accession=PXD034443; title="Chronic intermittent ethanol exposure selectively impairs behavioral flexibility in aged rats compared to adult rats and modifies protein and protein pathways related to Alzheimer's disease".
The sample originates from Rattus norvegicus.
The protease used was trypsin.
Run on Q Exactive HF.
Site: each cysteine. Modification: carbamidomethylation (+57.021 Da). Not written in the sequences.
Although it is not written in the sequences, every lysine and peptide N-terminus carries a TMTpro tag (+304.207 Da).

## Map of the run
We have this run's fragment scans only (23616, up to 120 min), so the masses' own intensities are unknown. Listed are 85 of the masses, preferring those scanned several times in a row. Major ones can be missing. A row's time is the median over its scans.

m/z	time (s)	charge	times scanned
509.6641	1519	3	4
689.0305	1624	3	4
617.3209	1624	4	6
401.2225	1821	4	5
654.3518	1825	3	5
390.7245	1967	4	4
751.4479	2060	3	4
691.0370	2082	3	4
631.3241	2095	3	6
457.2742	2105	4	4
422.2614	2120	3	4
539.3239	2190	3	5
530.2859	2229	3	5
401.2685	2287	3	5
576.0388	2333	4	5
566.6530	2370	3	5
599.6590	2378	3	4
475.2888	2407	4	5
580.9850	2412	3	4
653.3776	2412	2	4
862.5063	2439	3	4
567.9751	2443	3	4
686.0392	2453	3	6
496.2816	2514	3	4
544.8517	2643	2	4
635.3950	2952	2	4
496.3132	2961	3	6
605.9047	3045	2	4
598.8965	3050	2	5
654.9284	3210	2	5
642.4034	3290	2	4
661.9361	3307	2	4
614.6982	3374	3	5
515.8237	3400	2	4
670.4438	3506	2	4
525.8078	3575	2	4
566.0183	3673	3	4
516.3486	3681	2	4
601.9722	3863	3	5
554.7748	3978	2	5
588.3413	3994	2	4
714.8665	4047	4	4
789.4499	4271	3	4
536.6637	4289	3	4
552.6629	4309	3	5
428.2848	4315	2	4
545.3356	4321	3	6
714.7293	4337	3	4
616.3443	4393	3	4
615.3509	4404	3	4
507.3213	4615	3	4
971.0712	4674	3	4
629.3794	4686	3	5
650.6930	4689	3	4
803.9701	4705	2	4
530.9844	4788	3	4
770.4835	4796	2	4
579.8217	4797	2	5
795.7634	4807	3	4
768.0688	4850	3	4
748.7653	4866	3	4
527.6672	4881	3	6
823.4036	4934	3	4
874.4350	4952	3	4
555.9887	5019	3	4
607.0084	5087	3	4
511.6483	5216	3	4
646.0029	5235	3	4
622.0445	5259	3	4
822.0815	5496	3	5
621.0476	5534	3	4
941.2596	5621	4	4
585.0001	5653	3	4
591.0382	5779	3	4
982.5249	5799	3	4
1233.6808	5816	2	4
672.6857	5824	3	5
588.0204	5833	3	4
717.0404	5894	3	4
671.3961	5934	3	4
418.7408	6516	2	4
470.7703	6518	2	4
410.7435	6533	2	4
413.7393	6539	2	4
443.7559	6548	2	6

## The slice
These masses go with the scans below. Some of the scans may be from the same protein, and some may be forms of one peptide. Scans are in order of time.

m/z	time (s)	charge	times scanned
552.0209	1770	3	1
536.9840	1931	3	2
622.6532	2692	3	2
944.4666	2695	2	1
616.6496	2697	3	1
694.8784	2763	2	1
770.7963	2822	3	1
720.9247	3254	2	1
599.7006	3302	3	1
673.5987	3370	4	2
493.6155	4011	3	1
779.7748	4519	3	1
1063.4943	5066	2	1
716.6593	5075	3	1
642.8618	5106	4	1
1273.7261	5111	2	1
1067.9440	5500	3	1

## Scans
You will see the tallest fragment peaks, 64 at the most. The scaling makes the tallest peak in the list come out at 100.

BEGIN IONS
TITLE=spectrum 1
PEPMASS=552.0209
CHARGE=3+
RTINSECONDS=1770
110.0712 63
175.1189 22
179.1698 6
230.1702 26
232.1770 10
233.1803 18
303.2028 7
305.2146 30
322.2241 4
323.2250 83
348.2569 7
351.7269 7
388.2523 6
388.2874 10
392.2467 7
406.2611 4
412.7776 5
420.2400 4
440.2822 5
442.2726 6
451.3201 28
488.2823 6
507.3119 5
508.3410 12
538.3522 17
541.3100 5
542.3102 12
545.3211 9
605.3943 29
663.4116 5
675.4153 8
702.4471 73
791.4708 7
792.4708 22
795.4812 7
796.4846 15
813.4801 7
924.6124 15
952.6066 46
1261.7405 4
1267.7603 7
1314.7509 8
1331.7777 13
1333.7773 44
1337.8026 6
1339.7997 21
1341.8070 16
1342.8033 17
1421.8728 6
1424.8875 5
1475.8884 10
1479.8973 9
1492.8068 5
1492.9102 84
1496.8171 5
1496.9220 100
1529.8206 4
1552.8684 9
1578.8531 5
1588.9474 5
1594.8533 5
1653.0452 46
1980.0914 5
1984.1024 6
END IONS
Best match: SKQPPGK
Confidence: confident
Fragment annotation:
303.2028	y3++
305.2146	cleaved tag
351.7269	y4++
392.2467	b1+
412.7776	b2++
451.3201	y1+
508.3410	y2+
605.3943	y3+
702.4471	y4+
813.4801	y5-NH3+
924.6124	a3+
952.6066	b3+

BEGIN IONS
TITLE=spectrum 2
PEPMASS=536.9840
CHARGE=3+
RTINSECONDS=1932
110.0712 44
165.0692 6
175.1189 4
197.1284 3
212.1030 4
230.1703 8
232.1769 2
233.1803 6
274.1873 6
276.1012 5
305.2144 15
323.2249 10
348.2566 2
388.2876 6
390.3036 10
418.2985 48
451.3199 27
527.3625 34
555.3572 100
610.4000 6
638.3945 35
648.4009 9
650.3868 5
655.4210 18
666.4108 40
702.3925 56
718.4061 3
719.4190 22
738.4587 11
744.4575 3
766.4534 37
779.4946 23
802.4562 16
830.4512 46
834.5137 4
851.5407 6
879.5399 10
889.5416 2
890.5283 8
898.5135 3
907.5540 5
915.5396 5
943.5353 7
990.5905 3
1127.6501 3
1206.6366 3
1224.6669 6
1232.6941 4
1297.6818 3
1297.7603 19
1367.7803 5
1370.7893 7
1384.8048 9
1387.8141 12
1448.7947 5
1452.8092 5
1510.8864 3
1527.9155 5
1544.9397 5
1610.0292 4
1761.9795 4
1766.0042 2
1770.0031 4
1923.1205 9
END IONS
Best match: LHM[Oxidation]QLQSK
Confidence: confident
Fragment annotation:
110.0712	H immonium
276.1012	internal M[Oxidation]Q
305.2144	cleaved tag
390.3036	a1+
418.2985	b1+
451.3199	y1+
527.3625	a2+
555.3572	b2+
638.3945	b3-CH4SO+
648.4009	y3-H2O+
666.4108	y3+
702.3925	b3+
766.4534	b4-CH4SO+
779.4946	y4+
802.4562	a4+
830.4512	b4+
879.5399	b5-CH4SO+
889.5416	y5-H2O+
890.5283	y5-NH3+
907.5540	y5+
915.5396	a5+
943.5353	b5+
990.5905	y6-CH4SO+
1127.6501	y7-CH4SO+

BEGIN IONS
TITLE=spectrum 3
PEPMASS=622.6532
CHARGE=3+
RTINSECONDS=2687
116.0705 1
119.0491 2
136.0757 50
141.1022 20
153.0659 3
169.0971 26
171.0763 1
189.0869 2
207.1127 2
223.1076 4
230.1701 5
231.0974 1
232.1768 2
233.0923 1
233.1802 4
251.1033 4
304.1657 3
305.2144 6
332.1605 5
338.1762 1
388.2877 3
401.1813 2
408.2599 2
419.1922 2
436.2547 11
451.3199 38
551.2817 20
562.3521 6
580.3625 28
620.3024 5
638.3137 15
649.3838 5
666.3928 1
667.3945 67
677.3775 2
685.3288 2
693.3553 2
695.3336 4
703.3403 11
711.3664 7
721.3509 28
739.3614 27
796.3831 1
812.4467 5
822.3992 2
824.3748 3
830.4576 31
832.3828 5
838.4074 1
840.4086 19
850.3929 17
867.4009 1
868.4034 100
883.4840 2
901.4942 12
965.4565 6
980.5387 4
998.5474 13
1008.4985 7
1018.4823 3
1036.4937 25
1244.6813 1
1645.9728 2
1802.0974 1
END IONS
Best match: MDSTEPAYSEK
Confidence: confident
Fragment annotation:
136.0757	Y immonium
141.1022	internal PA-CO
169.0971	internal PA
171.0763	internal ST-H2O
189.0869	internal ST
223.1076	internal YS-CO
231.0974	internal TE
233.0923	internal YS-H2O
251.1033	internal YS
305.2144	cleaved tag
332.1605	internal PAY
408.2599	a1+
419.1922	internal PAYS
436.2547	b1+
451.3199	y1+
551.2817	b2+
562.3521	y2-H2O+
580.3625	y2+
620.3024	b3-H2O+
638.3137	b3+
649.3838	y3-H2O+
667.3945	y3+
711.3664	a4+
721.3509	b4-H2O+
739.3614	b4+
812.4467	y4-H2O+
830.4576	y4+
840.4086	a5+
850.3929	b5-H2O+
868.4034	b5+
883.4840	y5-H2O+
901.4942	y5+
965.4565	b6+
980.5387	y6-H2O+
998.5474	y6+
1008.4985	a7+
1018.4823	b7-H2O+
1036.4937	b7+

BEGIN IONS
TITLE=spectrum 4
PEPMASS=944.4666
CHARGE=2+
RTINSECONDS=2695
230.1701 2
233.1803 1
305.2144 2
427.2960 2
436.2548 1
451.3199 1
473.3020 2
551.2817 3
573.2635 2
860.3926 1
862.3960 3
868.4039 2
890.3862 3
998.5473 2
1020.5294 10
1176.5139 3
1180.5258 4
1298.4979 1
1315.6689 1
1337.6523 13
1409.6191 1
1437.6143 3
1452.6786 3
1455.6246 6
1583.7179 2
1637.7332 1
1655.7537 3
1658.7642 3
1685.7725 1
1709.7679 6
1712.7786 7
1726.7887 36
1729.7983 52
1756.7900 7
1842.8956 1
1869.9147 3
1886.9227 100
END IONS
Best match: MDSTEPAYSEK with a sodium ion in place of a proton (+21.982 Da) (unlocalised)
Confidence: possible
Fragment annotation:
305.2144	cleaved tag
436.2548	b1+
451.3199	y1+
551.2817	b2+
868.4039	b5+
1020.5294	y6+
1337.6523	y9+
1409.6191	a10+
1437.6143	b10+
1452.6786	y10+

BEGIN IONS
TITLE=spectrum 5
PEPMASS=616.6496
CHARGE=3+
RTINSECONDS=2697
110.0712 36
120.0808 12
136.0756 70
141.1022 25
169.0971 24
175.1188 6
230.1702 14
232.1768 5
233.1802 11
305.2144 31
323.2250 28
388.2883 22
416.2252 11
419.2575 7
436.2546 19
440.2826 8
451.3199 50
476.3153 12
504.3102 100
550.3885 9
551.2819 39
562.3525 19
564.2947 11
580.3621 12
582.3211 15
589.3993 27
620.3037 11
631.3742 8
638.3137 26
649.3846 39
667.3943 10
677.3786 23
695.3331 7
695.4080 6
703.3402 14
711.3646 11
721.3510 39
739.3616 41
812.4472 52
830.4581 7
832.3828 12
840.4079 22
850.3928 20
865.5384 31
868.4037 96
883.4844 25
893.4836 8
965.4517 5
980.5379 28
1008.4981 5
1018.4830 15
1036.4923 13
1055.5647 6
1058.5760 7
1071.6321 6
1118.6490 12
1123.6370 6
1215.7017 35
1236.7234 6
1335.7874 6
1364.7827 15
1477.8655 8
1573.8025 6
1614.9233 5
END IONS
Best match: none found

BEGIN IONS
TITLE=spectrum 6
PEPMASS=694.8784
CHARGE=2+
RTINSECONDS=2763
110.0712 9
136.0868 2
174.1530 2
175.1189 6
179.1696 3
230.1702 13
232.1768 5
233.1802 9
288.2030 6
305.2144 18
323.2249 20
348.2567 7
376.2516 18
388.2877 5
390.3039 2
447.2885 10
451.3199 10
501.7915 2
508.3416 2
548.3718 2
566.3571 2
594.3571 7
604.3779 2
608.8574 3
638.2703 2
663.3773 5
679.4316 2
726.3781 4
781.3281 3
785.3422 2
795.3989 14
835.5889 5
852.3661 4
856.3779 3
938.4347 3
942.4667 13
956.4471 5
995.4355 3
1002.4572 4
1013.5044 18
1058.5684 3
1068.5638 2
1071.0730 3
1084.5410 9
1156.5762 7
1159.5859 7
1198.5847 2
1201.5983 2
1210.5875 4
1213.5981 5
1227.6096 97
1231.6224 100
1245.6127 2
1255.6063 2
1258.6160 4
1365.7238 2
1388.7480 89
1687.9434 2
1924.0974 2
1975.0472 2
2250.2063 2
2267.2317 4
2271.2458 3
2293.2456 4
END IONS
Best match: AAFS[Dehydrated]CDK
Confidence: probable
Fragment annotation:
305.2144	cleaved tag
348.2567	a1+
376.2516	b1+
447.2885	b2+
451.3199	y1+
594.3571	b3+
663.3773	b4+
726.3781	y3+
795.3989	y4+
938.4347	b6+
942.4667	y5+
1013.5044	y6+
1388.7480	p+

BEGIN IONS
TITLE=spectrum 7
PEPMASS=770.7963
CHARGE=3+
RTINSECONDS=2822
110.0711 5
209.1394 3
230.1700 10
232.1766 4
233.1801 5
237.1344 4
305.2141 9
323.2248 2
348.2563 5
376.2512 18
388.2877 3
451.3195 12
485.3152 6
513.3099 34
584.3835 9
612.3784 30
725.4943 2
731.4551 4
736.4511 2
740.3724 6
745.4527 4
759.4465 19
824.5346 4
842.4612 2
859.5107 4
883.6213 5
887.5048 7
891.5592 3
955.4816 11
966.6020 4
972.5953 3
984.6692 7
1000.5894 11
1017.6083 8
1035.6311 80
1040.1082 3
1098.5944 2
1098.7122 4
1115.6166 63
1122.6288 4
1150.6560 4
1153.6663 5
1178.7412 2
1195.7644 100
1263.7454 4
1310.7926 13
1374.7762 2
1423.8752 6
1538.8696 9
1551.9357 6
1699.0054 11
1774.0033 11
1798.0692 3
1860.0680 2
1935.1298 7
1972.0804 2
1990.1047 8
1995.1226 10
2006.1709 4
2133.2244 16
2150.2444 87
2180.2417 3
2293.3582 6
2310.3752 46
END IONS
Best match: AHVFQIDPNTKK
Confidence: confident
Fragment annotation:
110.0711	H immonium
209.1394	internal HV-CO
237.1344	internal HV
305.2141	cleaved tag
348.2563	a1+
376.2512	b1+
451.3195	y1+
485.3152	a2+
513.3099	b2+
584.3835	a3+
612.3784	b3+
731.4551	a4+
745.4527	internal PNTK
759.4465	b4+
859.5107	a5+
883.6213	y2+
887.5048	b5+
972.5953	a6+
984.6692	y3+
1000.5894	b6+
1098.5944	b7-NH3+
1098.7122	y4+
1115.6166	b7+
1178.7412	y5-NH3+
1195.7644	y5+
1310.7926	y6+
1423.8752	y7+
1551.9357	y8+
1699.0054	y9+
1798.0692	y10+
1860.0680	b11+
1935.1298	y11+
2310.3752	p+

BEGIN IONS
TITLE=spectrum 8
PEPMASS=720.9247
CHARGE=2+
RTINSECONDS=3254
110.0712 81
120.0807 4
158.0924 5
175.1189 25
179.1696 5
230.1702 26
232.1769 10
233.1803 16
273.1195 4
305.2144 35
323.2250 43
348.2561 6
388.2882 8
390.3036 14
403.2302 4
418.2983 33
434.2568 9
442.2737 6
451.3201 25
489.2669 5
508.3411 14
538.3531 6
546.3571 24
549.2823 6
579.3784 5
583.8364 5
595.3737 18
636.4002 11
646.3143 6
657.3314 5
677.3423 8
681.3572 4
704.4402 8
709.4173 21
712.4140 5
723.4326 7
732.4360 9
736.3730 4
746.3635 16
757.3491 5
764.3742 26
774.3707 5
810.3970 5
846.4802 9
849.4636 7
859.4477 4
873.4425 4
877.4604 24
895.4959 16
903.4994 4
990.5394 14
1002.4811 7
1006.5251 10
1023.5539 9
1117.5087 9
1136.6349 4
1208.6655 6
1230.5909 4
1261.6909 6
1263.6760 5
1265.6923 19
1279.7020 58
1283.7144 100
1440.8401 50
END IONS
Best match: LQWNGSK
Confidence: confident
Fragment annotation:
305.2144	cleaved tag
390.3036	a1+
418.2983	b1+
451.3201	y1+
538.3531	y2+
546.3571	b2+
595.3737	y3+
704.4402	a3+
709.4173	y4+
712.4140	p-NH3++
732.4360	b3+
846.4802	b4+
895.4959	y5+
903.4994	b5+
990.5394	b6+
1006.5251	y6-NH3+
1023.5539	y6+
1440.8401	p+

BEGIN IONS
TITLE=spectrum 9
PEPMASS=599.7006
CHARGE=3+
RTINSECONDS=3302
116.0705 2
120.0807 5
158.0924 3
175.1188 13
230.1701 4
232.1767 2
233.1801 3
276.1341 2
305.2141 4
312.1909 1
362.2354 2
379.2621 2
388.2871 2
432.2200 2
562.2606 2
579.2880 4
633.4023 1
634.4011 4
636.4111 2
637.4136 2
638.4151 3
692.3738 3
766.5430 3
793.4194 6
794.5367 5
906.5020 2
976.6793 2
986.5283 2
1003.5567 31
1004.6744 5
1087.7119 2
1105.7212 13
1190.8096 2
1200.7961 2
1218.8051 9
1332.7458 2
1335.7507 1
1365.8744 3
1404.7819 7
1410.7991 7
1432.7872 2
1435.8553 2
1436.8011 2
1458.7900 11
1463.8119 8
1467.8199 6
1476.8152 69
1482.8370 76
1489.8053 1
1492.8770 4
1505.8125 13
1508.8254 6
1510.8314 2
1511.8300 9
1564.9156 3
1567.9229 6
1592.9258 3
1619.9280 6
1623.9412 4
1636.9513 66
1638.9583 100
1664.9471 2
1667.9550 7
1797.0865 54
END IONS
Best match: GKPITIFQER
Confidence: confident
Fragment annotation:
120.0807	F immonium
158.0924	y1-NH3+
175.1188	y1+
305.2141	cleaved tag
362.2354	b1+
432.2200	y3+
562.2606	y4-NH3+
579.2880	y4+
692.3738	y5+
766.5430	a2+
793.4194	y6+
794.5367	b2+
906.5020	y7+
976.6793	a4+
986.5283	y8-NH3+
1003.5567	y8+
1004.6744	b4+
1087.7119	b5-H2O+
1105.7212	b5+
1190.8096	a6+
1200.7961	b6-H2O+
1218.8051	b6+
1365.8744	b7+
1435.8553	y9+
1797.0865	p+

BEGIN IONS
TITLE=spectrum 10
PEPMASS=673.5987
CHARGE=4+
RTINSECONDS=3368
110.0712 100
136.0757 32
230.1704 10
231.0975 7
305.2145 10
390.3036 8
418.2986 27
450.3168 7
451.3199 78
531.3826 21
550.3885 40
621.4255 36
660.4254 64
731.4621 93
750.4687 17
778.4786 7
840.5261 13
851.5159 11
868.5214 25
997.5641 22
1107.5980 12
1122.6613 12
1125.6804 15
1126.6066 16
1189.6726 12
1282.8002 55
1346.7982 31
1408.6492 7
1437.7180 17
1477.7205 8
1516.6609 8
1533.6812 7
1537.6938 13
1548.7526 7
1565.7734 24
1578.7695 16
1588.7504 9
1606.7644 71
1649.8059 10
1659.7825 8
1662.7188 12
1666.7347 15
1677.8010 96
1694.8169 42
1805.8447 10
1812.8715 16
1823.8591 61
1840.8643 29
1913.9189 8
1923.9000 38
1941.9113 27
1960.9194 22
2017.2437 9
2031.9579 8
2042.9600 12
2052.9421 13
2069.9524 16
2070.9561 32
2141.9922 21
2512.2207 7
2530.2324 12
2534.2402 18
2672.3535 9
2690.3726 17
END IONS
Best match: LLEAHEEQNSEAYTEAVK with a sodium ion in place of a proton (+21.982 Da); the site is not settled
Confidence: probable
Fragment annotation:
110.0712	H immonium
136.0757	Y immonium
231.0975	internal TE
305.2145	cleaved tag
390.3036	a1+
418.2986	b1+
451.3199	y1+
531.3826	b2+
550.3885	y2+
621.4255	y3+
660.4254	b3+
731.4621	b4+
750.4687	y4+
840.5261	a5+
851.5159	y5+
868.5214	b5+
997.5641	b6+
1126.6066	b7+
1437.7180	y10+
1548.7526	y11-NH3+
1565.7734	y11+
1578.7695	a11+
1588.7504	b11-H2O+
1606.7644	b11+
1649.8059	a12+
1659.7825	b12-H2O+
1677.8010	b12+
1694.8169	y12+
1805.8447	y13-H2O+
1812.8715	a13+
1823.8591	y13+
1840.8643	b13+
1913.9189	a14+
1923.9000	b14-H2O+
1941.9113	b14+
1960.9194	y14+
2031.9579	y15+
2042.9600	a15+
2052.9421	b15-H2O+
2070.9561	b15+
2141.9922	b16+

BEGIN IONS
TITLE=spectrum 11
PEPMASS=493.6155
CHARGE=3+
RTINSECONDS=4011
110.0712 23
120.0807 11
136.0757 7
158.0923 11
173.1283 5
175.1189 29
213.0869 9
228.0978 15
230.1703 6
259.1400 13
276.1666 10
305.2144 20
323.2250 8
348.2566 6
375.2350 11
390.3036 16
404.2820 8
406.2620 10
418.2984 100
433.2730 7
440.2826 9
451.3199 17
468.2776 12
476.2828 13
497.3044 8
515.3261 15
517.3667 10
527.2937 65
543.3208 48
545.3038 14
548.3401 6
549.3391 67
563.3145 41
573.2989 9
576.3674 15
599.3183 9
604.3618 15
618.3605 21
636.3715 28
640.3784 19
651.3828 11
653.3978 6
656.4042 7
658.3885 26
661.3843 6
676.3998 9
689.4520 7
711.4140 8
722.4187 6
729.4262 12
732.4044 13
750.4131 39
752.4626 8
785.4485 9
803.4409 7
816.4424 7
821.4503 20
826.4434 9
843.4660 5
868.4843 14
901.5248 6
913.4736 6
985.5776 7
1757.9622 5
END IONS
Best match: LMSNALS[Dehydrated]TVTR
Confidence: likely
Fragment annotation:
158.0923	y1-NH3+
175.1189	y1+
259.1400	y2-NH3+
276.1666	y2+
305.2144	cleaved tag
375.2350	y3+
390.3036	a1+
418.2984	b1+
476.2828	y4+
527.2937	y5-H2O+
545.3038	y5+
549.3391	b2+
618.3605	b3-H2O+
636.3715	b3+
640.3784	y6-H2O+
658.3885	y6+
711.4140	y7-H2O+
722.4187	a4+
729.4262	y7+
732.4044	b4-H2O+
750.4131	b4+
803.4409	b5-H2O+
821.4503	b5+
826.4434	y8-NH3+
843.4660	y8+
913.4736	y9-NH3+

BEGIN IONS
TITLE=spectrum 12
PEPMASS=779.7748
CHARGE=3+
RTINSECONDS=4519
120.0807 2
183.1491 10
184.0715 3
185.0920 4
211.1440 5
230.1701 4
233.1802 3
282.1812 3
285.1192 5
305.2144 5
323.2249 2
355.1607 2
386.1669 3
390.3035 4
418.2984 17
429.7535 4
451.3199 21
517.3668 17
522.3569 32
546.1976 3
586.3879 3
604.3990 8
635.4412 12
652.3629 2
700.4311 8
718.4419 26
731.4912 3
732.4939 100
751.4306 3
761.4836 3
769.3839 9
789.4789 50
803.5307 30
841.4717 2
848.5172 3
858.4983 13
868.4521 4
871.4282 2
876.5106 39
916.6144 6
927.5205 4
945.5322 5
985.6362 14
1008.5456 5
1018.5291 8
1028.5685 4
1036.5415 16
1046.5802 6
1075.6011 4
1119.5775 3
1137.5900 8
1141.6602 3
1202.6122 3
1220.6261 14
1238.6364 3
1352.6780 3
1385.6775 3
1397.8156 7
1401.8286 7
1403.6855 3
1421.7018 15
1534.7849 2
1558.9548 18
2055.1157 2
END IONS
Best match: IVSNAS[Dehydrated]STTNCLAPLAK
Confidence: likely
Close rivals: IVSNASS[Dehydrated]TTNCLAPLAK (unlikely)
Positional isomers that this scan does not fully resolve.
Fragment annotation for the leading candidate:
183.1491	internal PL-CO
211.1440	internal PL
282.1812	internal LAP
305.2144	cleaved tag
390.3035	a1+
418.2984	b1+
451.3199	y1+
517.3668	b2+
522.3569	y2+
586.3879	b3-H2O+
604.3990	b3+
635.4412	y3+
700.4311	b4-H2O+
718.4419	b4+
732.4939	y4+
761.4836	a5+
789.4789	b5+
803.5307	y5+
841.4717	b6-NH3+
858.4983	b6+
916.6144	y6+
927.5205	b7-H2O+
945.5322	b7+
1028.5685	b8-H2O+
1046.5802	b8+
1403.6855	b11-H2O+
1421.7018	b11+
1534.7849	b12+

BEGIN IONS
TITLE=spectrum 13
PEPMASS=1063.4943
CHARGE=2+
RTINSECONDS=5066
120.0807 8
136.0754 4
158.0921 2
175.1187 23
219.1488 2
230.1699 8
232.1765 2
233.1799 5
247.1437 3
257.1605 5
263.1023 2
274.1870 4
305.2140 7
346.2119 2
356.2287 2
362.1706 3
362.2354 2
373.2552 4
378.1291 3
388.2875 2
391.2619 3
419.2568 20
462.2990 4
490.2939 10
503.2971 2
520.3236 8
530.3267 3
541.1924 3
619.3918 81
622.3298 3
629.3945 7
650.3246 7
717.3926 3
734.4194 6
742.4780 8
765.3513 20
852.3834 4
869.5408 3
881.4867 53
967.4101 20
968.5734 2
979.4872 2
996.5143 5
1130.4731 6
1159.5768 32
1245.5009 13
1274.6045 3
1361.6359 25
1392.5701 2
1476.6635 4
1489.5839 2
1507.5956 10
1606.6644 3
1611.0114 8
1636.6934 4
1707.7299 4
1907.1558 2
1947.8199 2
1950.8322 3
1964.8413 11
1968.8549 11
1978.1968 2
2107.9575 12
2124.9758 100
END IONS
Best match: NACDSDYDFDVFVVR
Confidence: confident
Fragment annotation:
120.0807	F immonium
136.0754	Y immonium
158.0921	y1-NH3+
175.1187	y1+
219.1488	internal VF-CO
247.1437	internal VF
257.1605	y2-NH3+
263.1023	internal DF
274.1870	y2+
305.2140	cleaved tag
346.2119	internal VFV
356.2287	y3-NH3+
362.1706	internal FDV
373.2552	y3+
378.1291	internal DFD
391.2619	a1+
419.2568	b1+
462.2990	a2+
490.2939	b2+
503.2971	y4-NH3+
520.3236	y4+
541.1924	internal DYDF
619.3918	y5+
622.3298	a3+
650.3246	b3+
717.3926	y6-NH3+
734.4194	y6+
765.3513	b4+
852.3834	b5+
881.4867	y7+
967.4101	b6+
979.4872	y8-NH3+
996.5143	y8+
1130.4731	b7+
1159.5768	y9+
1245.5009	b8+
1274.6045	y10+
1361.6359	y11+
1392.5701	b9+
1476.6635	y12+
1489.5839	b10-H2O+
1507.5956	b10+
1606.6644	b11+
1636.6934	y13+
1707.7299	y14+

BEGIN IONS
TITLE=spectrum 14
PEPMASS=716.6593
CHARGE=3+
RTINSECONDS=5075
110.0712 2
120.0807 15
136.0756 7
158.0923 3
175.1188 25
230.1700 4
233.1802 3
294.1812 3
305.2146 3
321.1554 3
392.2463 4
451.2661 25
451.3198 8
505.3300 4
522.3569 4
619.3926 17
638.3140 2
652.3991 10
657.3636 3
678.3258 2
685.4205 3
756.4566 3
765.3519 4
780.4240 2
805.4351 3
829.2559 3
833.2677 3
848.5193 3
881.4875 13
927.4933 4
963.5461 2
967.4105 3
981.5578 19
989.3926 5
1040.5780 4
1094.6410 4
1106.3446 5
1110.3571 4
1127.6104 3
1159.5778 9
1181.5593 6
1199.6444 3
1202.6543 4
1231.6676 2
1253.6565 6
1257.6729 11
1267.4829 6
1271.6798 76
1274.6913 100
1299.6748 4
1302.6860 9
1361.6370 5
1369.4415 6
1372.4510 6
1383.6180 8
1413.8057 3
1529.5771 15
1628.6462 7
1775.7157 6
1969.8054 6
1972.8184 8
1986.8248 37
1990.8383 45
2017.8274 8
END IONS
Relative to scan 13, the neutral mass is about 21.98 Da heavier. The peaks in common include that scan's b4+, y1+, y5+, y7+ and y9+. Moved by the same mass: that scan's b6+ to 989.3926, b8+ to 1267.4829, b10+ to 1529.5771, b11+ to 1628.6462, y11+ to 1383.6180.
Best match: NACDSDYDFDVFVVR + a sodium ion in place of a proton (+21.982 Da) (site open)
Confidence: probable
Fragment annotation:
120.0807	F immonium
136.0756	Y immonium
158.0923	y1-NH3+
175.1188	y1+
305.2146	cleaved tag
619.3926	y5+
765.3519	b4+
881.4875	y7+
989.3926	b6+
1159.5778	y9+
1267.4829	b8+
1383.6180	y11+
1529.5771	b10+
1628.6462	b11+
1775.7157	b12+

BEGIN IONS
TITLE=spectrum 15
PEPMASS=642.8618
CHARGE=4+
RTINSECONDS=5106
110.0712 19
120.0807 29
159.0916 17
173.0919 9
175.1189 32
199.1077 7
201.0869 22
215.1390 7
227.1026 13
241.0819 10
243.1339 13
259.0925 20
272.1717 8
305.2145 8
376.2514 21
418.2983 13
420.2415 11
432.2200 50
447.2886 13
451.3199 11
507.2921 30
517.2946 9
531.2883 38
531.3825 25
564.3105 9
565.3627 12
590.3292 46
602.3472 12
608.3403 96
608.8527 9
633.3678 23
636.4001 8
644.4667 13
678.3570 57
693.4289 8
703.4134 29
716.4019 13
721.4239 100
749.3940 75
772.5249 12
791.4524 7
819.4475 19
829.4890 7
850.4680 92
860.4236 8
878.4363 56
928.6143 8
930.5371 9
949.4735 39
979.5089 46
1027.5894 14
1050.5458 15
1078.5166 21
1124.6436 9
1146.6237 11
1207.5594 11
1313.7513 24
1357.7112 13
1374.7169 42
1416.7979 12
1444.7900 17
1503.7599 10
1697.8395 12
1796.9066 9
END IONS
Best match: LLIQVGHEPMPPTLGTNVLGR, carrying a sodium ion in place of a proton (+21.982 Da) at an undetermined site
Confidence: probable
Fragment annotation:
110.0712	H immonium
175.1189	y1+
305.2145	cleaved tag
418.2983	b1+
531.3825	b2+
608.8527	b8++
644.4667	b3+
716.4019	y7+
772.5249	b4+
829.4890	y8+
928.6143	b6+
930.5371	y9+
1027.5894	y10+
1124.6436	y11+
1313.7513	b9+
1416.7979	a10+
1444.7900	b10+
1503.7599	y14+
1697.8395	y16+
1796.9066	y17+

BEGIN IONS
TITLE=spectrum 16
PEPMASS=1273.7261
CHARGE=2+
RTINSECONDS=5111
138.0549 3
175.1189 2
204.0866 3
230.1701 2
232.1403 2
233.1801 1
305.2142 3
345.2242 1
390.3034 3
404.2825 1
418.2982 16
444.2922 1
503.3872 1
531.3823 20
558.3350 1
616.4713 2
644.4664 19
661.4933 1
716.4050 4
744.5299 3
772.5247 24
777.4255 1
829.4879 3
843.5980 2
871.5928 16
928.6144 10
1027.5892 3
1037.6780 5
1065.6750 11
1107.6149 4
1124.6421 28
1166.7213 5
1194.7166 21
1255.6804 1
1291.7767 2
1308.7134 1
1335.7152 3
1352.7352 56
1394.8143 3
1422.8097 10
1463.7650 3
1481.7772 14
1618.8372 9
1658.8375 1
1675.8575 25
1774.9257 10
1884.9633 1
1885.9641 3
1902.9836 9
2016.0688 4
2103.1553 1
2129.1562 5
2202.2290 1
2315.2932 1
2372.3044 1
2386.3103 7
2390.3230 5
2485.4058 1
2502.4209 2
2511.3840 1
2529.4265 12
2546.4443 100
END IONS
Relative to scan 15, the neutral mass is about 21.98 Da lighter. Recurring here: scan 15's b3+, b4+, b6+, y1+, y7+, y8+, y10+ and y11+. Moved by the same mass: that scan's b9+ to 1291.7767, b10+ to 1422.8097, y14+ to 1481.7772, y16+ to 1675.8575, y17+ to 1774.9257.
Best match: LLIQVGHEPMPPTLGTNVLGR
Confidence: confident
Fragment annotation:
175.1189	y1+
232.1403	y2+
305.2142	cleaved tag
345.2242	y3+
390.3034	a1+
418.2982	b1+
444.2922	y4+
503.3872	a2+
531.3823	b2+
558.3350	y5+
616.4713	a3+
644.4664	b3+
716.4050	y7+
744.5299	a4+
772.5247	b4+
829.4879	y8+
843.5980	a5+
871.5928	b5+
928.6144	b6+
1027.5892	y10+
1037.6780	a7+
1065.6750	b7+
1107.6149	y11-NH3+
1124.6421	y11+
1166.7213	a8+
1194.7166	b8+
1255.6804	y12+
1291.7767	b9+
1335.7152	y13-NH3+
1352.7352	y13+
1394.8143	a10+
1422.8097	b10+
1463.7650	y14-H2O+
1481.7772	y14+
1618.8372	y15+
1658.8375	y16-NH3+
1675.8575	y16+
1774.9257	y17+
1884.9633	y18-H2O+
1885.9641	y18-NH3+
1902.9836	y18+
2016.0688	y19+
2103.1553	b17+
2129.1562	y20+
2202.2290	b18+
2315.2932	b19+
2546.4443	p+

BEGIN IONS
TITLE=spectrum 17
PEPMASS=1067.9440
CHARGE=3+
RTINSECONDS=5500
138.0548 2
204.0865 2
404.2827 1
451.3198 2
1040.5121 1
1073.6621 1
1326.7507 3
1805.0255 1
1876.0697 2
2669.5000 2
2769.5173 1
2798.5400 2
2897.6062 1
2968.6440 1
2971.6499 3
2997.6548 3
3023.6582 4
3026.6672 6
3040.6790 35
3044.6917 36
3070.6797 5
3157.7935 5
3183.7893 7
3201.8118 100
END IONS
Best match: VETGILRPGMVVTFAPVNITTEVK with a sodium ion in place of a proton (+21.982 Da) (unlocalised)
Confidence: possible
Fragment annotation:
404.2827	b1+
451.3198	y1+
1073.6621	b7+
1326.7507	y9+
1805.0255	b14+
1876.0697	b15+
2669.5000	y22+
2798.5400	y23+
3201.8118	p+

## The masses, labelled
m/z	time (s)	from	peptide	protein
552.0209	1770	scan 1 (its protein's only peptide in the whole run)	SKQPPGK	Myo18a (rests on one peptide)
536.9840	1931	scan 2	LHM[Oxidation]QLQSK	Napb
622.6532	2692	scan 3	MDSTEPAYSEK	Eef1a2
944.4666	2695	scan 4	MDSTEPAYSEK, carrying a sodium ion in place of a proton (+21.982 Da) at an undetermined site (only a guess)	Eef1a2, if the peptide is right
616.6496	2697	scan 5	unassigned	-
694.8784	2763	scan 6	AAFS[Dehydrated]CDK	Gapdh
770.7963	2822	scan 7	AHVFQIDPNTKK	Homer1
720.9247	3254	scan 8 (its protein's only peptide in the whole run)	LQWNGSK	Scn3b (rests on one peptide)
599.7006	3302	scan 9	GKPITIFQER	Gapdh
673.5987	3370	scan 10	LLEAHEEQNSEAYTEAVK, carrying a sodium ion in place of a proton (+21.982 Da) at an undetermined site	Napb
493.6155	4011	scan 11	LMSNALS[Dehydrated]TVTR (uncertain)	Mtch1, if the peptide is right
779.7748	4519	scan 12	IVSNAS[Dehydrated]STTNCLAPLAK (site uncertain)	a variant or close relative of Gapdh
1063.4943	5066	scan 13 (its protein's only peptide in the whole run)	NACDSDYDFDVFVVR	Ndufv1 (rests on one peptide)
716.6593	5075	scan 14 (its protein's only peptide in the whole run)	NACDSDYDFDVFVVR with a sodium ion in place of a proton (+21.982 Da); the site is not settled	Ndufv1 (rests on one peptide)
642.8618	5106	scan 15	LLIQVGHEPMPPTLGTNVLGR with a sodium ion in place of a proton (+21.982 Da) (unlocalised)	Mtch1
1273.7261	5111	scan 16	LLIQVGHEPMPPTLGTNVLGR	Mtch1
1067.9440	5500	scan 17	VETGILRPGMVVTFAPVNITTEVK with a sodium ion in place of a proton (+21.982 Da); the site is not settled (only a guess)	Eef1a2, if the peptide is right

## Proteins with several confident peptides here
- Scans 2 and 10: 2 peptides of Beta-soluble NSF attachment protein (Napb, P85969). These scans cover residues 71-78 and 246-263 of its 297 residues.
- Scans 6, 9 and 12: 3 peptides of Glyceraldehyde-3-phosphate dehydrogenase (Gapdh, P04797) or of its close relatives.